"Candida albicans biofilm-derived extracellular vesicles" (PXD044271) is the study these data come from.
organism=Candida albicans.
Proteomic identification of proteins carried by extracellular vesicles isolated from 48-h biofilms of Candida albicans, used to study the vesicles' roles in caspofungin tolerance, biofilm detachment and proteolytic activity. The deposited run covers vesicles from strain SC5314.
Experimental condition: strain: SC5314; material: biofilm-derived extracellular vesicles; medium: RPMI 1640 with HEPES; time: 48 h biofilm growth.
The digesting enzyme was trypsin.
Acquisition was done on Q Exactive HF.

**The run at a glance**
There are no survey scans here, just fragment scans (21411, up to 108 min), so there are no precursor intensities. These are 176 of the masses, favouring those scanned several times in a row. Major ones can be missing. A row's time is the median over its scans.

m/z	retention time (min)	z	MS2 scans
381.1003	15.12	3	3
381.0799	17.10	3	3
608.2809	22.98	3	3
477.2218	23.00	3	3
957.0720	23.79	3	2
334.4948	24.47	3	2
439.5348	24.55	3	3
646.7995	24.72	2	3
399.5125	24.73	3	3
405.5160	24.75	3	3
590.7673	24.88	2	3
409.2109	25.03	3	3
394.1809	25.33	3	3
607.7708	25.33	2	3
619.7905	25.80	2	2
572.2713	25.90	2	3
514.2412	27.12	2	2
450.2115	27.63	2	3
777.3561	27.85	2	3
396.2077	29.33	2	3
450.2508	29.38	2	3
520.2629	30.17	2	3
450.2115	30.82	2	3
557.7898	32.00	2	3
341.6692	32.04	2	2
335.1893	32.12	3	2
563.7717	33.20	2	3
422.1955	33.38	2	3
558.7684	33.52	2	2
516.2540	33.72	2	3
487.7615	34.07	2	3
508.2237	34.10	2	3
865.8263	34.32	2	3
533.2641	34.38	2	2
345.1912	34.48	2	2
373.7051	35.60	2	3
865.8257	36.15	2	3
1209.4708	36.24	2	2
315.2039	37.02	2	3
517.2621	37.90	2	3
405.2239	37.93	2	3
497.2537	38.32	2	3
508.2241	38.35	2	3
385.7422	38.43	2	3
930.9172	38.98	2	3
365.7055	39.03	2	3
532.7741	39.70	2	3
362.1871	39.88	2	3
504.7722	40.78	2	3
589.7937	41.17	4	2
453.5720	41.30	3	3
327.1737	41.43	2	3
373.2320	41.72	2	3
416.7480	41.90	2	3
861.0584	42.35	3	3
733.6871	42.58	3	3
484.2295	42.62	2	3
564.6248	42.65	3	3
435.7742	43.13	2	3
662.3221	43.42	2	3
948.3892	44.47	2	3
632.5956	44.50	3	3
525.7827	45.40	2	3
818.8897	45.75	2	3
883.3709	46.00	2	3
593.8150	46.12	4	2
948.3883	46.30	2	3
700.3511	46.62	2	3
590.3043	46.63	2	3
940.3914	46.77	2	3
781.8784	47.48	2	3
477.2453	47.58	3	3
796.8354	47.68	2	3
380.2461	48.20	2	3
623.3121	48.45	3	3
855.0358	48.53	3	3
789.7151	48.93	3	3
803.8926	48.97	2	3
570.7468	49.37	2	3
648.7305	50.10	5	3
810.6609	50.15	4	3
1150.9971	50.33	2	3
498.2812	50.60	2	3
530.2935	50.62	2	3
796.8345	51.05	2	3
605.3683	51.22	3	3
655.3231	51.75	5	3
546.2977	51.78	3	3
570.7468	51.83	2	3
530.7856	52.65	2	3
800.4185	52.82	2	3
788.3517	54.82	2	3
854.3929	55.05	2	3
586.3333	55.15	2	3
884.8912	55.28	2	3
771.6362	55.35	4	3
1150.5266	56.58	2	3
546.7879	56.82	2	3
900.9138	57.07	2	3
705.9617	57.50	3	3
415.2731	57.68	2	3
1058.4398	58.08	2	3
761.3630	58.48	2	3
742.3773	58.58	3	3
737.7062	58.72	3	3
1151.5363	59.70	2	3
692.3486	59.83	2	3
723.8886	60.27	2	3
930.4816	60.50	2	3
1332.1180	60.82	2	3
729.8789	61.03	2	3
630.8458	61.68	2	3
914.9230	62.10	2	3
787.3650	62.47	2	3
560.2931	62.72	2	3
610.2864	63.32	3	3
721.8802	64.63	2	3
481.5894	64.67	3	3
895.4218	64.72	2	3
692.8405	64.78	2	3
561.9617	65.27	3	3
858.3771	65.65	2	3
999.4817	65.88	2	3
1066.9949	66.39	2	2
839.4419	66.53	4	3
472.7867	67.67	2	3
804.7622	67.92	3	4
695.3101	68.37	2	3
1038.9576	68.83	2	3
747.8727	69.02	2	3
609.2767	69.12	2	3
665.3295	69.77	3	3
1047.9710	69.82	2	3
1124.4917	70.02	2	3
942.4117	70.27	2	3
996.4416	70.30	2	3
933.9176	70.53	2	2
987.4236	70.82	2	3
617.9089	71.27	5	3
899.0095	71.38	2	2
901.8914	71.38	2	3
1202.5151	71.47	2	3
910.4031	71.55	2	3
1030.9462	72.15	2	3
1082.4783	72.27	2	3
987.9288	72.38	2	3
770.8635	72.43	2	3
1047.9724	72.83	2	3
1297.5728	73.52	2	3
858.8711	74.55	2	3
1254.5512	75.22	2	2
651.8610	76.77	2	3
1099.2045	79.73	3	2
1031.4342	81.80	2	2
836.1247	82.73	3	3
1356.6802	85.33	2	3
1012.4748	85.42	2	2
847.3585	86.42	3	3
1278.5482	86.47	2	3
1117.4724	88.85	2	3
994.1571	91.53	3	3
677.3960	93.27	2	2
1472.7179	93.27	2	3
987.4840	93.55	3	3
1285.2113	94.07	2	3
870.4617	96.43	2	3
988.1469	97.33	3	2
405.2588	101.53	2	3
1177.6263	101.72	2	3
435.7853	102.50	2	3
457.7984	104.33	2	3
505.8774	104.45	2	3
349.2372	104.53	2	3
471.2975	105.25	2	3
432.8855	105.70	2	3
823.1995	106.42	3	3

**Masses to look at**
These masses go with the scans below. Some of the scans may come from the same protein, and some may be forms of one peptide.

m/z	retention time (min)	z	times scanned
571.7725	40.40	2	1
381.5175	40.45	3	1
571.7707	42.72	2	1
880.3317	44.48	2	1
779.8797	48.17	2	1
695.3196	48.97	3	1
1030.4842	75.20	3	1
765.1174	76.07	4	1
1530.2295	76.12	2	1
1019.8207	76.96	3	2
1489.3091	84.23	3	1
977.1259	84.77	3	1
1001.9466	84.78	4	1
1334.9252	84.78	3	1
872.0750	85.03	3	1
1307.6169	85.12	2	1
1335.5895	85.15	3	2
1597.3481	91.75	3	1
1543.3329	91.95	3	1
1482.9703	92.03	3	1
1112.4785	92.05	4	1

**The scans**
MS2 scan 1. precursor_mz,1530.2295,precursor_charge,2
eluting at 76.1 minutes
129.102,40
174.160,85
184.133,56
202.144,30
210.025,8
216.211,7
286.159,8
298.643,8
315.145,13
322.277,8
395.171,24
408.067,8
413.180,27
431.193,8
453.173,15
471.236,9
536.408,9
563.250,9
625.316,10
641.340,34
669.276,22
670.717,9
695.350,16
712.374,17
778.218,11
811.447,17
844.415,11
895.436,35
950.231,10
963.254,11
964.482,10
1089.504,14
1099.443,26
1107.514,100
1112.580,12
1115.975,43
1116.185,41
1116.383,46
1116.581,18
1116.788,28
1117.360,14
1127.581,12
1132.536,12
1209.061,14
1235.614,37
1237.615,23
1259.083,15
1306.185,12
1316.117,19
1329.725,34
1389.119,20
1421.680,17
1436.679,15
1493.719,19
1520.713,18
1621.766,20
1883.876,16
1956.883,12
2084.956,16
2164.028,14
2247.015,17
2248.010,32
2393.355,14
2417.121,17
Peak labels:
| m/z | ion |
|---|---|
| 129.102 | y(1)-H2O+ |
| 315.145 | b(3)+ |
| 471.236 | internal WGIN |
| 641.340 | b(6)+ |
| 695.350 | b(7)-NH3+ |
| 712.374 | b(7)+ |
| 811.447 | b(8)+ |
| 895.436 | y(9)+ |
| 1089.504 | y(11)-H2O+ |
| 1107.514 | y(11)+ |
| 1132.536 | b(20)++ |
| 1209.061 | y(22)++ |
| 1235.614 | y(12)+ |
| 1421.680 | y(13)+ |
| 1436.679 | b(13)+ |
| 1493.719 | y(27)++ |
| 1520.713 | precursor-NH3++ |
| 1621.766 | y(15)+ |
| 1883.876 | y(17)+ |
| 2247.015 | y(20)+ |
| 2248.010 | y(20)+ iso1 |
| 2417.121 | y(22)+ |
Proposed sequence: AWGINVAVYEAFDEAWKPDTSGTSSVEK via the M+2 peak
Conf.: 90%

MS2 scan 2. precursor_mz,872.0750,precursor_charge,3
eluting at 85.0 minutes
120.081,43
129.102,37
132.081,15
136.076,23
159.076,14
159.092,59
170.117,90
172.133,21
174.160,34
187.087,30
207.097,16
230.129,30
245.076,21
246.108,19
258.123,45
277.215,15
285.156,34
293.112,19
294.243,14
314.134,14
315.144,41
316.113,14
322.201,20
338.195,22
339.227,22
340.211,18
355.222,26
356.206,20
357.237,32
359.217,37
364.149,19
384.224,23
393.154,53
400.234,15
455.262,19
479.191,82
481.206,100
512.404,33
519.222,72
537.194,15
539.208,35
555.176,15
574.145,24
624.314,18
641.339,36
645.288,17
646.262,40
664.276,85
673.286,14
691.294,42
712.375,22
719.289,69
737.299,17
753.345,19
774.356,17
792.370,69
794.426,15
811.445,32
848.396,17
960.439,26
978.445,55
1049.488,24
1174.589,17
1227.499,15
Peak labels:
| m/z | ion |
|---|---|
| 120.081 | imm F |
| 136.076 | imm Y |
| 159.092 | imm W |
| 207.097 | y(2)+ |
| 230.129 | a(2)+ |
| 246.108 | y(3)-H2O+ |
| 258.123 | b(2)+ |
| 285.156 | internal GIN |
| 314.134 | internal PDT |
| 315.144 | b(3)+ |
| 316.113 | internal DEA |
| 364.149 | internal YEA |
| 384.224 | internal GINV |
| 624.314 | b(6)-NH3+ |
| 641.339 | b(6)+ |
| 646.262 | y(7)-H2O+ |
| 664.276 | y(7)+ |
| 712.375 | b(7)+ |
| 774.356 | y(8)-H2O+ |
| 792.370 | y(8)+ |
| 811.445 | b(8)+ |
| 848.396 | y(23)+++ |
| 960.439 | y(9)-H2O+ |
| 978.445 | y(9)+ |
| 1049.488 | y(10)+ |
| 1174.589 | b(11)+ |
Proposed sequence: AWGINVAVYEAFDEAWKPDTSGTS
Conf.: 90%

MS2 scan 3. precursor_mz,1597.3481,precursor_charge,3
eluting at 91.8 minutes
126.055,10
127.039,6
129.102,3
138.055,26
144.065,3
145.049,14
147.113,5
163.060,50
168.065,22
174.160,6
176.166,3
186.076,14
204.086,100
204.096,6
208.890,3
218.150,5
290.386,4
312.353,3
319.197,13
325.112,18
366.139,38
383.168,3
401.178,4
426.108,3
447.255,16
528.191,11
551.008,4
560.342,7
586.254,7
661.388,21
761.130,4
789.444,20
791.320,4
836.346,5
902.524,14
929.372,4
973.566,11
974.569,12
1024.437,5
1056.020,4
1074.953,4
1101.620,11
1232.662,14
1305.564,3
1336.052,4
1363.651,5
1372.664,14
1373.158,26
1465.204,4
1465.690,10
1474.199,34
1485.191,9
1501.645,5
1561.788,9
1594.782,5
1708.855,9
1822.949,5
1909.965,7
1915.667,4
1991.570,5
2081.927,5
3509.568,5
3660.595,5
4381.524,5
Peak labels:
| m/z | ion |
|---|---|
| 129.102 | y(1)-H2O+ |
| 138.055 | HexNAc fragment |
| 144.065 | HexNAc fragment |
| 147.113 | y(1)+ |
| 168.065 | HexNAc-2H2O |
| 186.076 | HexNAc-H2O |
| 204.086 | HexNAc |
| 218.150 | y(2)+ |
| 319.197 | y(3)+ |
| 366.139 | HexHexNAc |
| 383.168 | b(4)-H2O+ |
| 401.178 | b(4)+ |
| 447.255 | y(4)+ |
| 528.191 | Hex2HexNAc |
| 560.342 | y(5)+ |
| 586.254 | b(6)+ |
| 661.388 | y(6)+ |
| 789.444 | y(7)+ |
| 836.346 | b(8)+ |
| 902.524 | y(8)+ |
| 973.566 | y(9)+ |
| 974.569 | y(9)+ iso1 |
| 1101.620 | y(10)+ |
| 1232.662 | y(11)+ |
| 1372.664 | Y0++ |
| 1373.158 | Y0++ iso1 |
| 1474.199 | Y1++ |
| 1561.788 | y(14)+ |
| 1708.855 | y(15)+ |
Proposed sequence: NSQANASYSLFDDVMQALQTLQTAK carrying about 2044 Da of N-glycan of unsettled composition, taking the precursor as the M+2 isotope peak
Conf.: 90%

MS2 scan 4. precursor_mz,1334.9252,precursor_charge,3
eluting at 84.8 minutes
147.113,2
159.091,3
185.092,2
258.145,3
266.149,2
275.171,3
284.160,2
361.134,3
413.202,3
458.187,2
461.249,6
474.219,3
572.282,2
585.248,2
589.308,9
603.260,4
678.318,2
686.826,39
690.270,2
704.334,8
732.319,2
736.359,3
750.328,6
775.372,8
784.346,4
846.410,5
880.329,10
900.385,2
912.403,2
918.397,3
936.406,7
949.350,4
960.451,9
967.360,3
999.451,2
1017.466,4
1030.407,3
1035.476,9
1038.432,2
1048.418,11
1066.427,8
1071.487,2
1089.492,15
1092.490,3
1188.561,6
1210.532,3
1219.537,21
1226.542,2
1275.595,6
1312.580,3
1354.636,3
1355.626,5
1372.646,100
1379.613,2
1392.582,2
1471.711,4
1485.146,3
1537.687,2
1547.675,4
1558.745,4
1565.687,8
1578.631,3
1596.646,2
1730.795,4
Peak labels:
| m/z | ion |
|---|---|
| 147.113 | y(1)+ |
| 159.091 | imm W |
| 185.092 | internal PS |
| 258.145 | y(2)-NH3+ |
| 266.149 | internal SVP-H2O |
| 275.171 | y(2)+ |
| 284.160 | internal SVP |
| 361.134 | b(4)+ |
| 413.202 | internal PSVE |
| 458.187 | internal PTDGS |
| 461.249 | y(3)+ |
| 474.219 | b(5)+ |
| 572.282 | y(4)-NH3+ |
| 585.248 | b(6)-H2O+ |
| 589.308 | y(4)+ |
| 603.260 | b(6)+ |
| 678.318 | y(12)-NH3++ |
| 686.826 | y(12)++ |
| 704.334 | y(5)+ |
| 732.319 | b(7)-H2O+ |
| 736.359 | y(13)++ |
| 750.328 | b(7)+ |
| 775.372 | y(6)+ |
| 846.410 | y(7)+ |
| 918.397 | b(8)-H2O+ |
| 936.406 | b(8)+ |
| 960.451 | y(8)+ |
| 1017.466 | b(9)-H2O+ |
| 1035.476 | b(9)+ |
| 1071.487 | y(9)-H2O+ |
| 1089.492 | y(9)+ |
| 1092.490 | b(10)+ |
| 1188.561 | y(10)+ |
| 1210.532 | y(23)-H2O++ |
| 1219.537 | y(23)++ |
| 1275.595 | y(11)+ |
| 1312.580 | y(24)++ |
| 1354.636 | y(12)-H2O+ |
| 1355.626 | y(12)-NH3+ |
| 1372.646 | y(12)+ |
| 1379.613 | b(13)+ |
| 1471.711 | y(13)+ |
| 1537.687 | a(14)+ |
| 1547.675 | b(14)-H2O+ |
| 1558.745 | y(14)+ |
| 1565.687 | b(14)+ |
| 1730.795 | y(16)+ |
Proposed sequence: GSTDIEFWVGETGWPTDGSSYGDSVPSVENAADQWQK
Conf.: 99%

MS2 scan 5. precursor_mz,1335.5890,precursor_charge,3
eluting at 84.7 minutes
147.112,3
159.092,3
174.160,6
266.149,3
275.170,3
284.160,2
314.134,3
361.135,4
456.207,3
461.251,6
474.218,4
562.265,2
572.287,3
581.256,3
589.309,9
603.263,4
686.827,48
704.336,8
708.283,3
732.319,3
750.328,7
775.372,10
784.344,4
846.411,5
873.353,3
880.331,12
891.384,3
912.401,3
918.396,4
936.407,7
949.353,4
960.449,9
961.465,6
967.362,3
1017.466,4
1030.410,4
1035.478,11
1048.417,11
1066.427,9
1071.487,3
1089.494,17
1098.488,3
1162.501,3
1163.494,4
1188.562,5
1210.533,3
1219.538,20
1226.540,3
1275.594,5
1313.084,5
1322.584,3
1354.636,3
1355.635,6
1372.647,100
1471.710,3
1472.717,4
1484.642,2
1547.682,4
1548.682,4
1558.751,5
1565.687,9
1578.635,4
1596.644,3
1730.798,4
Peak labels:
| m/z | ion |
|---|---|
| 147.112 | y(1)+ |
| 159.092 | imm W |
| 266.149 | internal SVP-H2O |
| 275.170 | y(2)+ |
| 284.160 | internal SVP |
| 314.134 | internal PTD |
| 361.135 | b(4)+ |
| 456.207 | b(5)-H2O+ |
| 461.251 | y(3)+ |
| 474.218 | b(5)+ |
| 562.265 | internal EFWV |
| 572.287 | y(4)-NH3+ |
| 589.309 | y(4)+ |
| 603.263 | b(6)+ |
| 686.827 | y(12)++ |
| 704.336 | y(5)+ |
| 732.319 | b(7)-H2O+ |
| 750.328 | b(7)+ |
| 775.372 | y(6)+ |
| 846.411 | y(7)+ |
| 918.396 | b(8)-H2O+ |
| 936.407 | b(8)+ |
| 960.449 | y(8)+ |
| 1017.466 | b(9)-H2O+ |
| 1035.478 | b(9)+ |
| 1071.487 | y(9)-H2O+ |
| 1089.494 | y(9)+ |
| 1162.501 | y(22)-NH3++ |
| 1188.562 | y(10)+ |
| 1210.533 | y(23)-H2O++ |
| 1219.538 | y(23)++ |
| 1275.594 | y(11)+ |
| 1322.584 | b(12)+ |
| 1354.636 | y(12)-H2O+ |
| 1355.635 | y(12)-H2O+ iso1 |
| 1372.647 | y(12)+ |
| 1471.710 | y(13)+ |
| 1472.717 | y(13)+ iso1 |
| 1484.642 | y(28)++ |
| 1547.682 | b(14)-H2O+ |
| 1548.682 | b(14)-H2O+ iso1 |
| 1558.751 | y(14)+ |
| 1565.687 | b(14)+ |
| 1730.798 | y(16)+ |
Proposed sequence: GSTDIEFWVGETGWPTDGSSYGDSVPSVENAADQWQK via the M+2 peak
Conf.: 99%

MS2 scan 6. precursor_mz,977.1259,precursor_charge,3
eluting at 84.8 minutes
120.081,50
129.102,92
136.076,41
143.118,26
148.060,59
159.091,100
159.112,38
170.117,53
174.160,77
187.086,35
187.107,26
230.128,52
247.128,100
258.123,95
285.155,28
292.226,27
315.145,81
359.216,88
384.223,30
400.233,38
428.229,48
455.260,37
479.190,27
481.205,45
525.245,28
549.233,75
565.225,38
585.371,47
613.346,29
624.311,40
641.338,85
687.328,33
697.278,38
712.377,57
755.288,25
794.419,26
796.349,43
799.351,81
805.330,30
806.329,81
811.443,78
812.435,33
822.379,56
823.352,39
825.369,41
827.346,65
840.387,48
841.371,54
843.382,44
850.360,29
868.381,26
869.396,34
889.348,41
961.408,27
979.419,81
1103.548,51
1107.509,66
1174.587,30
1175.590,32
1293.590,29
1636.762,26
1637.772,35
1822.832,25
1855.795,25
Relative to scan 2, the neutral mass is about 315.15 Da heavier. Shared peaks include scan 2's b(2)+, b(3)+, b(6)+, b(7)+, b(8)+ and b(11)+. Shifted by that mass: that scan's y(7)+ to 979.419 (y(10)+ here), y(8)+ to 1107.509 (y(11)+ here), y(9)+ to 1293.590 (y(12)+ here).
Peak labels:
| m/z | ion |
|---|---|
| 120.081 | imm F |
| 136.076 | imm Y |
| 148.060 | y(1)+ |
| 159.091 | imm W |
| 159.112 | internal SV-CO |
| 187.107 | internal SV |
| 230.128 | a(2)+ |
| 247.128 | y(2)+ |
| 258.123 | b(2)+ |
| 285.155 | internal GIN |
| 315.145 | b(3)+ |
| 384.223 | internal GINV |
| 400.233 | a(4)+ |
| 428.229 | b(4)+ |
| 525.245 | b(5)-NH3+ |
| 613.346 | a(6)+ |
| 624.311 | b(6)-NH3+ |
| 641.338 | b(6)+ |
| 712.377 | b(7)+ |
| 794.419 | b(8)-NH3+ |
| 811.443 | b(8)+ |
| 961.408 | y(10)-H2O+ |
| 979.419 | y(10)+ |
| 1103.548 | b(10)+ |
| 1107.509 | y(11)+ |
| 1174.587 | b(11)+ |
| 1175.590 | b(11)+ iso1 |
| 1293.590 | y(12)+ |
| 1636.762 | b(15)+ |
| 1637.772 | b(15)+ iso1 |
| 1822.832 | b(16)+ |
Proposed sequence: AWGINVAVYEAFDEAWKPDTSGTSSVE
Conf.: 99%

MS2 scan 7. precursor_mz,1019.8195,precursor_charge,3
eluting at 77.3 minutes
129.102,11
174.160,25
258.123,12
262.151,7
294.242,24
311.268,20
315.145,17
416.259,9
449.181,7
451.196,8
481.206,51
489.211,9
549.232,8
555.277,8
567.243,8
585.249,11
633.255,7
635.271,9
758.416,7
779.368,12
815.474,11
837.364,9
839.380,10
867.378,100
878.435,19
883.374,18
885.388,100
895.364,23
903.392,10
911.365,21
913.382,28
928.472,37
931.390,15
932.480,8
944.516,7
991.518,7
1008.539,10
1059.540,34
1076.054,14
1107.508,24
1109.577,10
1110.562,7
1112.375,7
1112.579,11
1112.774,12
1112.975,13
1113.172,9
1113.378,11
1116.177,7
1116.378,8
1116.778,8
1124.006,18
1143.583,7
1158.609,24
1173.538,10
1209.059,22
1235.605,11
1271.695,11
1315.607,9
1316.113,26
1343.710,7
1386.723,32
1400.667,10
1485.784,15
Compared with scan 6, the neutral mass is about 128.08 Da heavier. Shared peaks include scan 6's b(2)+ and b(3)+. Moved by the same mass: that scan's y(10)+ to 1107.508 (y(11)+ here), y(11)+ to 1235.605 (y(12)+ here).
Peak labels:
| m/z | ion |
|---|---|
| 129.102 | y(1)-H2O+ |
| 258.123 | b(2)+ |
| 315.145 | b(3)+ |
| 1107.508 | y(11)+ |
| 1124.006 | y(20)++ |
| 1173.538 | y(21)++ |
| 1209.059 | y(22)++ |
| 1235.605 | y(12)+ |
| 1315.607 | y(24)++ |
| 1316.113 | y(24)++ iso1 |
| 1400.667 | y(26)++ |
Proposed sequence: AWGINVAVYEAFDEAWKPDTSGTSSVEK
Conf.: 90%

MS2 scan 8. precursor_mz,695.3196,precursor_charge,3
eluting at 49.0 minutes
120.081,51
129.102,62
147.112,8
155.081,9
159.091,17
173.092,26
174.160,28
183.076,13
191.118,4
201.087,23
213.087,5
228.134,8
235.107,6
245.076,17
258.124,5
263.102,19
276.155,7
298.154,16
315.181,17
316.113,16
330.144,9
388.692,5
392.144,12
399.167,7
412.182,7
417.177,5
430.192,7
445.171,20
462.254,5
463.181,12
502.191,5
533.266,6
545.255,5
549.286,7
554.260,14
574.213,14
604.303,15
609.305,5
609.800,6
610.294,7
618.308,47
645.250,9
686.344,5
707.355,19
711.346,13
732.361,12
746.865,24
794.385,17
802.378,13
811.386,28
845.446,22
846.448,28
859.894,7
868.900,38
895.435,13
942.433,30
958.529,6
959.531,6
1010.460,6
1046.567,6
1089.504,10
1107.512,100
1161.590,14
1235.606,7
Peak labels:
| m/z | ion |
|---|---|
| 120.081 | imm F |
| 129.102 | y(1)-H2O+ |
| 147.112 | y(1)+ |
| 159.091 | imm W |
| 173.092 | a(2)+ |
| 183.076 | b(2)-H2O+ |
| 201.087 | b(2)+ |
| 213.087 | internal PD |
| 235.107 | internal FD-CO |
| 245.076 | internal DE |
| 258.124 | internal AW |
| 263.102 | internal FD |
| 276.155 | y(2)+ |
| 315.181 | internal WK |
| 316.113 | internal DEA |
| 330.144 | b(3)-H2O+ |
| 388.692 | y(8)-H2O++ |
| 392.144 | internal FDE |
| 445.171 | b(4)-H2O+ |
| 462.254 | y(4)+ |
| 463.181 | b(4)+ |
| 502.191 | internal DEAW |
| 545.255 | y(11)-H2O++ |
| 549.286 | y(5)+ |
| 554.260 | y(11)++ |
| 574.213 | b(5)-H2O+ |
| 609.305 | y(12)-H2O++ |
| 609.800 | y(12)-NH3++ |
| 618.308 | y(12)++ |
| 645.250 | b(6)-H2O+ |
| 707.355 | y(7)+ |
| 711.346 | y(13)++ |
| 746.865 | y(14)++ |
| 794.385 | y(8)+ |
| 802.378 | y(15)-H2O++ |
| 811.386 | y(15)++ |
| 859.894 | y(16)-H2O++ |
| 868.900 | y(16)++ |
| 895.435 | y(9)+ |
| 942.433 | y(17)++ |
| 1010.460 | y(10)+ |
| 1089.504 | y(11)-H2O+ |
| 1107.512 | y(11)+ |
| 1235.606 | y(12)+ |
Proposed sequence: EAFDEAWKPDTSGTSSVEK
Conf.: 99%

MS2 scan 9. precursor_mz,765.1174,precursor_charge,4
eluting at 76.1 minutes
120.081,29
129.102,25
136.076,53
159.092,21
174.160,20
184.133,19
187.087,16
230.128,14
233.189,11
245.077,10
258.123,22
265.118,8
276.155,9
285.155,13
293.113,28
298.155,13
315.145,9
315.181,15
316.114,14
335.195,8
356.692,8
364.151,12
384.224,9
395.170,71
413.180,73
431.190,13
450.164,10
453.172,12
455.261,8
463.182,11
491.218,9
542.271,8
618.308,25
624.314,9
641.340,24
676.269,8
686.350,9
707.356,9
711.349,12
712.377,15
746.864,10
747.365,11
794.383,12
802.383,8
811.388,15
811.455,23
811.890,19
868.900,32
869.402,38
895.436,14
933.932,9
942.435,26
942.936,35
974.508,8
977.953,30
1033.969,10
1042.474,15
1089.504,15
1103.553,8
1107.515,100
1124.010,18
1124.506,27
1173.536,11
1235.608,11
The same neutral mass as scan 7, in a different charge state. The peaks in common include that scan's b(2)+, b(3)+, y(11)+, y(12)+, y(20)++ and y(21)++.
Peak labels:
| m/z | ion |
|---|---|
| 120.081 | imm F |
| 129.102 | y(1)-H2O+ |
| 136.076 | imm Y |
| 159.092 | imm W |
| 230.128 | a(2)+ |
| 245.077 | internal DE |
| 258.123 | b(2)+ |
| 265.118 | internal YE-CO |
| 276.155 | y(2)+ |
| 285.155 | internal GIN |
| 293.113 | internal YE |
| 315.145 | b(3)+ |
| 315.181 | internal WK |
| 316.114 | internal DEA |
| 364.151 | internal YEA |
| 384.224 | internal GINV |
| 463.182 | internal EAFD |
| 542.271 | b(5)+ |
| 618.308 | y(12)++ |
| 624.314 | b(6)-NH3+ |
| 641.340 | b(6)+ |
| 707.356 | y(7)+ |
| 711.349 | y(13)++ |
| 712.377 | b(7)+ |
| 746.864 | y(14)++ |
| 747.365 | y(14)++ iso1 |
| 794.383 | y(8)+ |
| 802.383 | y(15)-H2O++ |
| 811.388 | y(15)++ |
| 811.890 | y(15)++ iso1 |
| 868.900 | y(16)++ |
| 869.402 | y(16)++ iso1 |
| 895.436 | y(9)+ |
| 942.435 | y(17)++ |
| 942.936 | y(17)++ iso1 |
| 974.508 | b(9)+ |
| 977.953 | y(18)++ |
| 1033.969 | y(19)-NH3++ |
| 1042.474 | y(19)++ |
| 1089.504 | y(11)-H2O+ |
| 1103.553 | b(10)+ |
| 1107.515 | y(11)+ |
| 1124.010 | y(20)++ |
| 1124.506 | y(20)++ iso1 |
| 1173.536 | y(21)++ |
| 1235.608 | y(12)+ |
Proposed sequence: AWGINVAVYEAFDEAWKPDTSGTSSVEK
Conf.: 99%

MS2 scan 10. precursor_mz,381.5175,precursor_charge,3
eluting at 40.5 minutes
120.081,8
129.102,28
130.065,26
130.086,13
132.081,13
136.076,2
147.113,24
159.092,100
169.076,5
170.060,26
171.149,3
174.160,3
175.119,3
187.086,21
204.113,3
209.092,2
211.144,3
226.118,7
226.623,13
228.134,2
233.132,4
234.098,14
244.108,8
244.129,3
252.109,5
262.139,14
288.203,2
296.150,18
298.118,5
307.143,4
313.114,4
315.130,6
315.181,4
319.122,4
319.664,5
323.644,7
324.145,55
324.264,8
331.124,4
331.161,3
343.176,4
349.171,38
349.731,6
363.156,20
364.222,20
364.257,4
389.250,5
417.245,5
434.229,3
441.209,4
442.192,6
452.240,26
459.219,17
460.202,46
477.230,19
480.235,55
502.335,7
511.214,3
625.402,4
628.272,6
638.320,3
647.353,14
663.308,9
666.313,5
Peak labels:
| m/z | ion |
|---|---|
| 129.102 | y(1)-H2O+ |
| 130.086 | y(1)-NH3+ |
| 147.113 | y(1)+ |
| 159.092 | imm W |
| 244.108 | internal WG |
| 244.129 | y(2)-H2O+ |
| 262.139 | y(2)+ |
| 296.150 | a(2)+ |
| 313.114 | internal QSD-H2O |
| 323.644 | y(5)-NH3++ |
| 324.145 | b(2)+ |
| 331.124 | internal QSD |
| 331.161 | y(3)-H2O+ |
| 343.176 | internal WGV |
| 349.171 | y(3)+ |
| 363.156 | b(3)-H2O+ |
| 441.209 | b(7)++ |
| 452.240 | a(4)+ |
| 459.219 | y(4)-H2O+ |
| 460.202 | y(4)-NH3+ |
| 477.230 | y(4)+ |
| 480.235 | b(4)+ |
| 638.320 | a(5)+ |
| 663.308 | y(5)+ |
| 666.313 | b(5)+ |
Proposed sequence: HWGVWQSDK
Conf.: 99%

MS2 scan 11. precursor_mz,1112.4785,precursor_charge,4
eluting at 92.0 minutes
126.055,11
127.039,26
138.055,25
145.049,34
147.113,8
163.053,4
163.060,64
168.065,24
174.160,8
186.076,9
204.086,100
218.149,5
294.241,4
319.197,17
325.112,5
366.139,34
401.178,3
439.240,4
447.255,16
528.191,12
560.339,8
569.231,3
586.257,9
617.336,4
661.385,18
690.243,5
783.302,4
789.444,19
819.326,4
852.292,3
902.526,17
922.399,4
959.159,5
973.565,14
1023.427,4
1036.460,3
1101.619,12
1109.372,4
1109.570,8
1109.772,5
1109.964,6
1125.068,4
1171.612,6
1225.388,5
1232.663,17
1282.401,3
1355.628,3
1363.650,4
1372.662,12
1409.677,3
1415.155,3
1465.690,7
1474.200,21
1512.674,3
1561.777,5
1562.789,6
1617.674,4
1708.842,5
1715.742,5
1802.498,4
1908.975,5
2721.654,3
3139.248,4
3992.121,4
Peak labels:
| m/z | ion |
|---|---|
| 138.055 | HexNAc fragment |
| 147.113 | y(1)+ |
| 168.065 | HexNAc-2H2O |
| 186.076 | HexNAc-H2O |
| 204.086 | HexNAc |
| 218.149 | y(2)+ |
| 319.197 | y(3)+ |
| 366.139 | HexHexNAc |
| 401.178 | b(4)+ |
| 447.255 | y(4)+ |
| 528.191 | Hex2HexNAc |
| 560.339 | y(5)+ |
| 569.231 | b(6)-NH3+ |
| 586.257 | b(6)+ |
| 661.385 | y(6)+ |
| 789.444 | y(7)+ |
| 819.326 | b(8)-NH3+ |
| 902.526 | y(8)+ |
| 973.565 | y(9)+ |
| 1036.460 | b(10)+ |
| 1101.619 | y(10)+ |
| 1232.663 | y(11)+ |
| 1372.662 | Y0++ |
| 1474.200 | Y1++ |
| 1512.674 | b(14)+ |
| 1561.777 | y(14)+ |
| 1562.789 | y(14)+ iso1 |
| 1708.842 | y(15)+ |
| 1908.975 | y(17)+ |
Proposed sequence: NSQAN[Glycan:HexNAc2Hex8]ASYSLFDDVMQALQTLQTAK
Conf.: 90%

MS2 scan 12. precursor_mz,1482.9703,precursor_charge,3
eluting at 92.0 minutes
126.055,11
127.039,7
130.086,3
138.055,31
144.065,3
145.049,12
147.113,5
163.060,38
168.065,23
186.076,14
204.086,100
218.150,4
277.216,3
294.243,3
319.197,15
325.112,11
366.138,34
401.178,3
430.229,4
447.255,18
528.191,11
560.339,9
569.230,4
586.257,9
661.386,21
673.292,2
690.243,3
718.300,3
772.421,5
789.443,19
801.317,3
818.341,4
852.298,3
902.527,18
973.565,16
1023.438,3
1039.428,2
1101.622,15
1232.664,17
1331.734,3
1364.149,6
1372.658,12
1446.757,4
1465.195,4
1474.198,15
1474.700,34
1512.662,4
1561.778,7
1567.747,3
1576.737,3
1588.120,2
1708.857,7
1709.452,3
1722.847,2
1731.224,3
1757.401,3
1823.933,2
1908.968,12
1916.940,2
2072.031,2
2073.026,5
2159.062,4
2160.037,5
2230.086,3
Peak labels:
| m/z | ion |
|---|---|
| 130.086 | y(1)-NH3+ |
| 138.055 | HexNAc fragment |
| 144.065 | HexNAc fragment |
| 147.113 | y(1)+ |
| 168.065 | HexNAc-2H2O |
| 186.076 | HexNAc-H2O |
| 204.086 | HexNAc |
| 218.150 | y(2)+ |
| 319.197 | y(3)+ |
| 366.138 | HexHexNAc |
| 401.178 | b(4)+ |
| 430.229 | y(4)-NH3+ |
| 447.255 | y(4)+ |
| 528.191 | Hex2HexNAc |
| 560.339 | y(5)+ |
| 569.230 | b(6)-NH3+ |
| 586.257 | b(6)+ |
| 661.386 | y(6)+ |
| 673.292 | b(7)+ |
| 772.421 | y(7)-NH3+ |
| 789.443 | y(7)+ |
| 818.341 | b(8)-H2O+ |
| 902.527 | y(8)+ |
| 973.565 | y(9)+ |
| 1101.622 | y(10)+ |
| 1232.664 | y(11)+ |
| 1331.734 | y(12)+ |
| 1372.658 | Y0++ |
| 1446.757 | y(13)+ |
| 1474.198 | Y1++ |
| 1474.700 | Y1++ iso1 |
| 1512.662 | b(14)+ |
| 1561.778 | y(14)+ |
| 1708.857 | y(15)+ |
| 1908.968 | y(17)+ |
| 2072.031 | y(18)+ |
| 2073.026 | y(18)+ iso1 |
| 2159.062 | y(19)+ |
| 2230.086 | y(20)+ |
Proposed sequence: NSQAN[Glycan:HexNAc2Hex8]ASYSLFDDVMQALQTLQTAK
Conf.: 90%

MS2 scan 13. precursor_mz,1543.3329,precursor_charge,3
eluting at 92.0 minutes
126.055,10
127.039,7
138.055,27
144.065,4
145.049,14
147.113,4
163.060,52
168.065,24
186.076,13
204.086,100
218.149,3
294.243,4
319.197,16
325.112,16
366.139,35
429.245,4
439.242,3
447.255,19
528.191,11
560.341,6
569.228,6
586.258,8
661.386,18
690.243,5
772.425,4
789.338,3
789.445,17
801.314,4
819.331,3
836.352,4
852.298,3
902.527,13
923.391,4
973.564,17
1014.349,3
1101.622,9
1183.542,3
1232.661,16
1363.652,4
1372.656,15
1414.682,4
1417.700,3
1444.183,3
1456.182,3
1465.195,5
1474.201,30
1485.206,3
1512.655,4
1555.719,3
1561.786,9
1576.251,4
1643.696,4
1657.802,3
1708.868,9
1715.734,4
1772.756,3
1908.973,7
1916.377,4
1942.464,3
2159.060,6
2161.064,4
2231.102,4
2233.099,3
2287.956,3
Peak labels:
| m/z | ion |
|---|---|
| 138.055 | HexNAc fragment |
| 144.065 | HexNAc fragment |
| 147.113 | y(1)+ |
| 168.065 | HexNAc-2H2O |
| 186.076 | HexNAc-H2O |
| 204.086 | HexNAc |
| 218.149 | y(2)+ |
| 319.197 | y(3)+ |
| 366.139 | HexHexNAc |
| 429.245 | y(4)-H2O+ |
| 447.255 | y(4)+ |
| 528.191 | Hex2HexNAc |
| 560.341 | y(5)+ |
| 569.228 | b(6)-NH3+ |
| 586.258 | b(6)+ |
| 661.386 | y(6)+ |
| 772.425 | y(7)-NH3+ |
| 789.445 | y(7)+ |
| 819.331 | b(8)-NH3+ |
| 836.352 | b(8)+ |
| 902.527 | y(8)+ |
| 923.391 | b(9)+ |
| 973.564 | y(9)+ |
| 1101.622 | y(10)+ |
| 1183.542 | b(11)+ |
| 1232.661 | y(11)+ |
| 1372.656 | Y0++ |
| 1474.201 | Y1++ |
| 1512.655 | b(14)+ |
| 1561.786 | y(14)+ |
| 1643.696 | b(15)+ |
| 1708.868 | y(15)+ |
| 1908.973 | y(17)+ |
| 2159.060 | y(19)+ |
Proposed sequence: NSQANASYSLFDDVMQALQTLQTAK with an N-glycan of about 1882 Da, composition not settled, taking the precursor as the M+2 isotope peak
Conf.: 90%

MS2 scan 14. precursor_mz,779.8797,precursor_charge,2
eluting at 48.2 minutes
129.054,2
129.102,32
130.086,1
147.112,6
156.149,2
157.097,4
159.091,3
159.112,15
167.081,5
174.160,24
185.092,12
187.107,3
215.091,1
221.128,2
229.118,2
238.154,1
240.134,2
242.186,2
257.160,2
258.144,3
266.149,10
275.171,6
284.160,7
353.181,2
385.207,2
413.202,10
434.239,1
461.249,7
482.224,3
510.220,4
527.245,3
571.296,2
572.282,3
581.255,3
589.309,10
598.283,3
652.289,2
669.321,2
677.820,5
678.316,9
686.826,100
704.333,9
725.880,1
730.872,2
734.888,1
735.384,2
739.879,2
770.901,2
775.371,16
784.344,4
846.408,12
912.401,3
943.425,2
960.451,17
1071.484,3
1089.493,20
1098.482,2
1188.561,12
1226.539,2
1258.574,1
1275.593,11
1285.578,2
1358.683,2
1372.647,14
Relative to scan 4, the neutral mass is about 2444.01 Da lighter. The peaks in common include scan 4's y(6)+, y(7)+, y(8)+, y(9)+, y(10)+, y(11)+, y(12)+ and y(12)++.
Peak labels:
| m/z | ion |
|---|---|
| 129.102 | y(1)-H2O+ |
| 130.086 | y(1)-NH3+ |
| 147.112 | y(1)+ |
| 157.097 | internal PS-CO |
| 159.091 | imm W |
| 159.112 | a(2)+ |
| 167.081 | internal PS-H2O |
| 185.092 | internal PS |
| 187.107 | b(2)+ |
| 229.118 | internal VE |
| 257.160 | y(2)-H2O+ |
| 258.144 | y(2)-NH3+ |
| 266.149 | b(3)-H2O+ |
| 275.171 | y(2)+ |
| 284.160 | b(3)+ |
| 353.181 | b(4)-H2O+ |
| 413.202 | internal PSVE |
| 461.249 | y(3)+ |
| 527.245 | internal PSVEN |
| 571.296 | y(4)-H2O+ |
| 572.282 | y(4)-NH3+ |
| 589.309 | y(4)+ |
| 598.283 | internal PSVENA |
| 677.820 | y(12)-H2O++ |
| 678.316 | y(12)-NH3++ |
| 686.826 | y(12)++ |
| 704.333 | y(5)+ |
| 775.371 | y(6)+ |
| 846.408 | y(7)+ |
| 943.425 | y(8)-NH3+ |
| 960.451 | y(8)+ |
| 1071.484 | y(9)-H2O+ |
| 1089.493 | y(9)+ |
| 1188.561 | y(10)+ |
| 1258.574 | y(11)-NH3+ |
| 1275.593 | y(11)+ |
| 1372.647 | y(12)+ |
Proposed sequence: SVPSVENAADQWQK
Conf.: 99%

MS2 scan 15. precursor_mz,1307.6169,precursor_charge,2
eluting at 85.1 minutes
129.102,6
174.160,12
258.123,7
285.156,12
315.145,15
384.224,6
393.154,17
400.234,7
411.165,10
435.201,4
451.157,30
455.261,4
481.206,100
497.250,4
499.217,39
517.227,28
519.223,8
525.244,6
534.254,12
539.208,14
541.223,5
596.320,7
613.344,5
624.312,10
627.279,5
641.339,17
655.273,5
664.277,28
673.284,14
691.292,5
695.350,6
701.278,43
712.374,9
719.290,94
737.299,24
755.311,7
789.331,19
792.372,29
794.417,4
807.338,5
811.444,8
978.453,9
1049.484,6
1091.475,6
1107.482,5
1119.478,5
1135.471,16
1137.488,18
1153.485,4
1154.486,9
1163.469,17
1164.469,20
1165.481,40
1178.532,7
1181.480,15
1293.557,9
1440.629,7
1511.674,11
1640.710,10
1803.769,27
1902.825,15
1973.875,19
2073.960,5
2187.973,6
The same neutral mass as scan 2, in a different charge state and at about the same time. The peaks in common include that scan's b(3)+, b(6)+, b(7)+, b(8)+, y(7)+, y(8)+, y(9)+ and y(10)+.
Peak labels:
| m/z | ion |
|---|---|
| 258.123 | b(2)+ |
| 285.156 | internal GIN |
| 315.145 | b(3)+ |
| 384.224 | internal GINV |
| 525.244 | b(5)-NH3+ |
| 613.344 | a(6)+ |
| 624.312 | b(6)-NH3+ |
| 641.339 | b(6)+ |
| 664.277 | y(7)+ |
| 695.350 | b(7)-NH3+ |
| 712.374 | b(7)+ |
| 792.372 | y(8)+ |
| 794.417 | b(8)-NH3+ |
| 811.444 | b(8)+ |
| 978.453 | y(9)+ |
| 1049.484 | y(10)+ |
| 1178.532 | y(11)+ |
| 1293.557 | y(12)+ |
| 1440.629 | y(13)+ |
| 1511.674 | y(14)+ |
| 1640.710 | y(15)+ |
| 1803.769 | y(16)+ |
| 1902.825 | y(17)+ |
| 1973.875 | y(18)+ |
Proposed sequence: AWGINVAVYEAFDEAWKPDTSGTS
Conf.: 90%

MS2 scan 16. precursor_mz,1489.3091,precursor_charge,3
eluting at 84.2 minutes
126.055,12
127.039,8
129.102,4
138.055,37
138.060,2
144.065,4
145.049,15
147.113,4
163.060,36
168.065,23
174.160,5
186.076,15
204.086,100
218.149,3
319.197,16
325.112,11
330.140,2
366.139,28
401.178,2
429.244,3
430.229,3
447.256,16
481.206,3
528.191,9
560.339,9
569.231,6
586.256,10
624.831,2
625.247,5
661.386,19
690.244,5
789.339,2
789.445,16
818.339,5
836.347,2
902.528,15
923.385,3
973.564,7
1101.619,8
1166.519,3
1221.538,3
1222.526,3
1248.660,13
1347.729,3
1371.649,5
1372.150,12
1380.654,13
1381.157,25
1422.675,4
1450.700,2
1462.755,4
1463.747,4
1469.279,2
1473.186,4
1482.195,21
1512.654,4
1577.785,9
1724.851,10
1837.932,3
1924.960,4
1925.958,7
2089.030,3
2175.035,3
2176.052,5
Peak labels:
| m/z | ion |
|---|---|
| 129.102 | y(1)-H2O+ |
| 138.055 | HexNAc fragment |
| 144.065 | HexNAc fragment |
| 147.113 | y(1)+ |
| 168.065 | HexNAc-2H2O |
| 186.076 | HexNAc-H2O |
| 204.086 | HexNAc |
| 218.149 | y(2)+ |
| 319.197 | y(3)+ |
| 330.140 | b(3)+ |
| 366.139 | HexHexNAc |
| 401.178 | b(4)+ |
| 429.244 | y(4)-H2O+ |
| 430.229 | y(4)-NH3+ |
| 447.256 | y(4)+ |
| 528.191 | Hex2HexNAc |
| 560.339 | y(5)+ |
| 569.231 | b(6)-NH3+ |
| 586.256 | b(6)+ |
| 624.831 | y(11)++ |
| 661.386 | y(6)+ |
| 789.445 | y(7)+ |
| 818.339 | b(8)-H2O+ |
| 836.347 | b(8)+ |
| 902.528 | y(8)+ |
| 923.385 | b(9)+ |
| 973.564 | y(9)+ |
| 1101.619 | y(10)+ |
| 1166.519 | b(11)-NH3+ |
| 1248.660 | y(11)+ |
| 1347.729 | y(12)+ |
| 1380.654 | Y0++ |
| 1381.157 | Y0++ iso1 |
| 1462.755 | y(13)+ |
| 1463.747 | y(13)+ iso1 |
| 1482.195 | Y1++ |
| 1512.654 | b(14)+ |
| 1577.785 | y(14)+ |
| 1724.851 | y(15)+ |
| 1837.932 | y(16)+ |
| 1924.960 | y(17)+ |
| 1925.958 | y(17)+ iso1 |
Proposed sequence: NSQANASYSLFDDVM[Oxidation]QALQTLQTAK plus an N-glycan near 1705 Da; its composition is open, taking the precursor as the M+1 isotope peak
Conf.: 90%

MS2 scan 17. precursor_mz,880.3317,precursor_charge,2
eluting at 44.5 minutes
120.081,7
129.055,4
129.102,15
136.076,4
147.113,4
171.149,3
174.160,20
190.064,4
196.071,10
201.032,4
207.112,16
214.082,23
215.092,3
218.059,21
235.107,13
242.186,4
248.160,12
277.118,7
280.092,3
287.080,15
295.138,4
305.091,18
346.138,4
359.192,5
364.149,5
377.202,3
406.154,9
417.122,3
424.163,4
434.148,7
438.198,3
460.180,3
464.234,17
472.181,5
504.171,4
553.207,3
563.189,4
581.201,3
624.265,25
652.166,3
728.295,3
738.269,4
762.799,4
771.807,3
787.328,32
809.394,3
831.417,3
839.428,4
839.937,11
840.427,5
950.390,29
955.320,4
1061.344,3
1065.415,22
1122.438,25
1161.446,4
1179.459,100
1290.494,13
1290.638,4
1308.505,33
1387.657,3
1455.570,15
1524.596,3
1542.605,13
Peak labels: -
Proposed sequence: no reliable match

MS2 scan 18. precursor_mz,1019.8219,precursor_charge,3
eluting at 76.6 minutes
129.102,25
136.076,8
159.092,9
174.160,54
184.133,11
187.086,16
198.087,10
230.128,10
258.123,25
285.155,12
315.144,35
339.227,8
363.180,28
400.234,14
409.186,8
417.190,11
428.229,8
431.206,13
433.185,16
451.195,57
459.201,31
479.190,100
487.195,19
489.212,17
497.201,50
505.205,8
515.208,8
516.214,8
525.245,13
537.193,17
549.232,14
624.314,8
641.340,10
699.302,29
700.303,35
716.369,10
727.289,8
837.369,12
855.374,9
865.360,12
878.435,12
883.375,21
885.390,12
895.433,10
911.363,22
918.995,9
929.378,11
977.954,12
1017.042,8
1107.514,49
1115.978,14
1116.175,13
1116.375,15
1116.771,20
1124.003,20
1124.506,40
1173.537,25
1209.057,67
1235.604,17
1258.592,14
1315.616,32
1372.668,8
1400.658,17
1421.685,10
The same neutral mass as scan 9, in a different charge state. Recurring here: scan 9's b(3)+, b(6)+, y(9)+, y(11)+, y(12)+, y(18)++, y(20)++ and y(21)++.
Peak labels:
| m/z | ion |
|---|---|
| 129.102 | y(1)-H2O+ |
| 136.076 | imm Y |
| 159.092 | imm W |
| 230.128 | a(2)+ |
| 258.123 | b(2)+ |
| 285.155 | internal GIN |
| 315.144 | b(3)+ |
| 400.234 | a(4)+ |
| 428.229 | b(4)+ |
| 525.245 | b(5)-NH3+ |
| 624.314 | b(6)-NH3+ |
| 641.340 | b(6)+ |
| 895.433 | y(9)+ |
| 977.954 | y(18)++ |
| 1107.514 | y(11)+ |
| 1124.003 | y(20)++ |
| 1124.506 | y(20)++ iso1 |
| 1173.537 | y(21)++ |
| 1209.057 | y(22)++ |
| 1235.604 | y(12)+ |
| 1258.592 | y(23)++ |
| 1315.616 | y(24)++ |
| 1400.658 | y(26)++ |
| 1421.685 | y(13)+ |
Proposed sequence: AWGINVAVYEAFDEAWKPDTSGTSSVEK
Conf.: 90%

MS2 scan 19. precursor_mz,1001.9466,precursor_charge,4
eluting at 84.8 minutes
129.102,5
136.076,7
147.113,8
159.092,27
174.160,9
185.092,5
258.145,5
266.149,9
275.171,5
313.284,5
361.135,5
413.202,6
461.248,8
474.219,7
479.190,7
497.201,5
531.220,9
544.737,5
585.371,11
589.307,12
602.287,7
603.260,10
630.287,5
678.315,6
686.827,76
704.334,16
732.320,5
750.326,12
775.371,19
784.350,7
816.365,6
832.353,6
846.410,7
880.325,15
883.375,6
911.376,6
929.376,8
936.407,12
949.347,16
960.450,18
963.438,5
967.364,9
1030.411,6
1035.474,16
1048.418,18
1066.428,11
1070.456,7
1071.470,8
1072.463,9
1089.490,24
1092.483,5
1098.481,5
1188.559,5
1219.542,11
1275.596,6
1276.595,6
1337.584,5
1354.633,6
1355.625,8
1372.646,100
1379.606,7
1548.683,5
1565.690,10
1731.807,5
Peak labels:
| m/z | ion |
|---|---|
| 129.102 | y(1)-H2O+ |
| 136.076 | imm Y |
| 147.113 | y(1)+ |
| 159.092 | imm W |
| 185.092 | internal PS |
| 258.145 | y(2)-NH3+ |
| 275.171 | y(2)+ |
| 361.135 | b(4)+ |
| 413.202 | internal PSVE |
| 461.248 | y(3)+ |
| 474.219 | b(5)+ |
| 589.307 | y(4)+ |
| 603.260 | b(6)+ |
| 678.315 | y(12)-NH3++ |
| 686.827 | y(12)++ |
| 704.334 | y(5)+ |
| 732.320 | b(7)-H2O+ |
| 750.326 | b(7)+ |
| 775.371 | y(6)+ |
| 846.410 | y(7)+ |
| 936.407 | b(8)+ |
| 960.450 | y(8)+ |
| 1035.474 | b(9)+ |
| 1072.463 | y(9)-NH3+ |
| 1089.490 | y(9)+ |
| 1188.559 | y(10)+ |
| 1219.542 | y(23)++ |
| 1275.596 | y(11)+ |
| 1276.595 | y(11)+ iso1 |
| 1354.633 | y(12)-H2O+ |
| 1355.625 | y(12)-NH3+ |
| 1372.646 | y(12)+ |
| 1379.606 | b(13)+ |
| 1565.690 | b(14)+ |
Proposed sequence: GSTDIEFWVGETGWPTDGSSYGDSVPSVENAADQWQK via the M+2 peak
Conf.: 99%

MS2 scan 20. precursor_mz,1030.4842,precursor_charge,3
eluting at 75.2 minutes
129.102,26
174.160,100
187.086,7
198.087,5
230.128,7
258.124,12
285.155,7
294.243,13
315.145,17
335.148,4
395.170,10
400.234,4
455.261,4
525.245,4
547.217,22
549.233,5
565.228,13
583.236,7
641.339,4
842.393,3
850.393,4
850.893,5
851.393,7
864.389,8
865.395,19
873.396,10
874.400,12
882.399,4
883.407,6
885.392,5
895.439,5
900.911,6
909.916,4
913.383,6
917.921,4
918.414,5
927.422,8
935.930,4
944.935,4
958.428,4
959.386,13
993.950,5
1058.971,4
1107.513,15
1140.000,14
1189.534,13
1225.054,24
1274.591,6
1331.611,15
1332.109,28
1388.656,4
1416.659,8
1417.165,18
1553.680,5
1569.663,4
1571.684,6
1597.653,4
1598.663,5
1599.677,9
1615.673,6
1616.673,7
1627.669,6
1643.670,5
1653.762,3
Peak labels:
| m/z | ion |
|---|---|
| 129.102 | y(1)-H2O+ |
| 230.128 | a(2)+ |
| 258.124 | b(2)+ |
| 285.155 | internal GIN |
| 315.145 | b(3)+ |
| 525.245 | b(5)-NH3+ |
| 641.339 | b(6)+ |
| 895.439 | y(9)+ |
| 958.428 | y(17)++ |
| 993.950 | y(18)++ |
| 1107.513 | y(11)+ |
| 1140.000 | y(20)++ |
| 1189.534 | y(21)++ |
| 1225.054 | y(22)++ |
| 1274.591 | y(23)++ |
| 1331.611 | y(24)++ |
| 1332.109 | y(24)++ iso1 |
| 1416.659 | y(26)++ |
| 1417.165 | y(26)++ iso1 |
| 1653.762 | y(15)+ |
Proposed sequence: AWGINVAVYEAFDEAW[Dioxidation]KPDTSGTSSVEK
Conf.: 35%

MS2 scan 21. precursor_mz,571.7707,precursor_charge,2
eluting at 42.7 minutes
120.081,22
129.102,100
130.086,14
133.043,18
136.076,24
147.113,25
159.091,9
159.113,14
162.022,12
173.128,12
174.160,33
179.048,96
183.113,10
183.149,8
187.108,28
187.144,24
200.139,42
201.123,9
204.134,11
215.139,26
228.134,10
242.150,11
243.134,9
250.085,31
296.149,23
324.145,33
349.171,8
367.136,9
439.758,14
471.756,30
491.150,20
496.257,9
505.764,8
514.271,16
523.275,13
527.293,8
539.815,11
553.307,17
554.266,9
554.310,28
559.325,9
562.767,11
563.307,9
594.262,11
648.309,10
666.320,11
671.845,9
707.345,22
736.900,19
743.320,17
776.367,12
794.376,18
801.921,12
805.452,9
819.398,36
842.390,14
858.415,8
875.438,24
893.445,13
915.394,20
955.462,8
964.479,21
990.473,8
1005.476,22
Same neutral mass as scan 10, in a different charge state, but 2 min later. Shared peaks include scan 10's b(2)+, b(5)+, y(1)+ and y(3)+.
Peak labels:
| m/z | ion |
|---|---|
| 129.102 | y(1)-H2O+ |
| 130.086 | y(1)-NH3+ |
| 147.113 | y(1)+ |
| 159.091 | imm W |
| 296.149 | a(2)+ |
| 324.145 | b(2)+ |
| 349.171 | y(3)+ |
| 562.767 | precursor-H2O++ |
| 648.309 | b(5)-H2O+ |
| 666.320 | b(5)+ |
| 776.367 | b(6)-H2O+ |
| 794.376 | b(6)+ |
| 819.398 | y(7)+ |
| 1005.476 | y(8)+ |
Proposed sequence: HWGVWQSDK
Conf.: 99%

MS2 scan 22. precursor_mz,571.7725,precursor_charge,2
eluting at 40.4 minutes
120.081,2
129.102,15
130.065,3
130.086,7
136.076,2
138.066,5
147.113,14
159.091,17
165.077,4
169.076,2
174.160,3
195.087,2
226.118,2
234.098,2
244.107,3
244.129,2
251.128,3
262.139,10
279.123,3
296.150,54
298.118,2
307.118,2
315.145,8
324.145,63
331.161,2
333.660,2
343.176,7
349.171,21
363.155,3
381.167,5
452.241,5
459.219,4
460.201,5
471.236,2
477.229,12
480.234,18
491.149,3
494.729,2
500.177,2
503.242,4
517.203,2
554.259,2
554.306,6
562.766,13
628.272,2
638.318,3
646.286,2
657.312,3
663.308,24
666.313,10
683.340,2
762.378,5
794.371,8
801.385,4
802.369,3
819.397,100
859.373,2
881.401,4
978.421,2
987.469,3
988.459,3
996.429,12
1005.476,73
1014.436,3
Same neutral mass as scan 10, in a different charge state and at about the same time. Recurring here: that scan's b(2)+, b(4)+, b(5)+, y(1)+, y(2)+, y(3)+, y(4)+ and y(5)+.
Peak labels:
| m/z | ion |
|---|---|
| 129.102 | y(1)-H2O+ |
| 130.086 | y(1)-NH3+ |
| 147.113 | y(1)+ |
| 159.091 | imm W |
| 244.107 | internal WG |
| 244.129 | y(2)-H2O+ |
| 262.139 | y(2)+ |
| 296.150 | a(2)+ |
| 315.145 | internal WQ |
| 324.145 | b(2)+ |
| 331.161 | y(3)-H2O+ |
| 333.660 | b(5)++ |
| 343.176 | internal WGV |
| 349.171 | y(3)+ |
| 363.155 | b(3)-H2O+ |
| 381.167 | b(3)+ |
| 452.241 | a(4)+ |
| 459.219 | y(4)-H2O+ |
| 460.201 | y(4)-NH3+ |
| 471.236 | internal GVWQ |
| 477.229 | y(4)+ |
| 480.234 | b(4)+ |
| 494.729 | y(8)-NH3++ |
| 503.242 | y(8)++ |
| 517.203 | internal WQSD |
| 562.766 | precursor-H2O++ |
| 638.318 | a(5)+ |
| 646.286 | y(5)-NH3+ |
| 663.308 | y(5)+ |
| 666.313 | b(5)+ |
| 762.378 | y(6)+ |
| 794.371 | b(6)+ |
| 801.385 | y(7)-H2O+ |
| 802.369 | y(7)-NH3+ |
| 819.397 | y(7)+ |
| 881.401 | b(7)+ |
| 978.421 | b(8)-H2O+ |
| 987.469 | y(8)-H2O+ |
| 988.459 | y(8)-NH3+ |
| 996.429 | b(8)+ |
| 1005.476 | y(8)+ |
Proposed sequence: HWGVWQSDK
Conf.: 99%

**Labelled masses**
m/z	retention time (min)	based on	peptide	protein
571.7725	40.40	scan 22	HWGVWQSDK	BGL2
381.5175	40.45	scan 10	HWGVWQSDK	BGL2
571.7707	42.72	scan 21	HWGVWQSDK	BGL2
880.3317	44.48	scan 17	unknown	-
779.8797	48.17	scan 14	SVPSVENAADQWQK	BGL2
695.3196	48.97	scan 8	EAFDEAWKPDTSGTSSVEK	BGL2
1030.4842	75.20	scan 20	AWGINVAVYEAFDEAW[Dioxidation]KPDTSGTSSVEK (only a guess)	BGL2, if the peptide is right
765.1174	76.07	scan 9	AWGINVAVYEAFDEAWKPDTSGTSSVEK	BGL2
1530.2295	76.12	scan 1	AWGINVAVYEAFDEAWKPDTSGTSSVEK via the M+2 peak	BGL2
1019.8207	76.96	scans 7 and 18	AWGINVAVYEAFDEAWKPDTSGTSSVEK	BGL2
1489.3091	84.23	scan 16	NSQANASYSLFDDVM[Oxidation]QALQTLQTAK plus an N-glycan near 1705 Da; its composition is open, taking the precursor as the M+1 isotope peak	BGL2
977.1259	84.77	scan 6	AWGINVAVYEAFDEAWKPDTSGTSSVE	BGL2
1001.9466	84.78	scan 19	GSTDIEFWVGETGWPTDGSSYGDSVPSVENAADQWQK via the M+2 peak	BGL2
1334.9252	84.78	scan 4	GSTDIEFWVGETGWPTDGSSYGDSVPSVENAADQWQK	BGL2
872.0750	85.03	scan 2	AWGINVAVYEAFDEAWKPDTSGTS	BGL2
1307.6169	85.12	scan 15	AWGINVAVYEAFDEAWKPDTSGTS	BGL2
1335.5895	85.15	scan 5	GSTDIEFWVGETGWPTDGSSYGDSVPSVENAADQWQK via the M+2 peak	BGL2
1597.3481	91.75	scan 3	NSQANASYSLFDDVMQALQTLQTAK with an N-glycan of about 2044 Da, composition not settled, taking the precursor as the M+2 isotope peak	BGL2
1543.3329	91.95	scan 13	NSQANASYSLFDDVMQALQTLQTAK carrying about 1882 Da of N-glycan of unsettled composition, taking the precursor as the M+2 isotope peak	BGL2
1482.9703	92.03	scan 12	NSQAN[Glycan:HexNAc2Hex8]ASYSLFDDVMQALQTLQTAK	BGL2
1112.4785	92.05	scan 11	NSQAN[Glycan:HexNAc2Hex8]ASYSLFDDVMQALQTLQTAK	BGL2

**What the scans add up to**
- Scans 1, 2, 3, 4, 5, 6, 7, 8, 9, 10, 11, 12, 13, 14, 15, 16, 18, 19, 21 and 22: 8 peptides of Glucan 1,3-beta-glucosidase BGL2 (BGL2, Q5AMT2). These scans cover residues 193-254 and 261-297 of its 308 residues. Scan 20 may belong here too.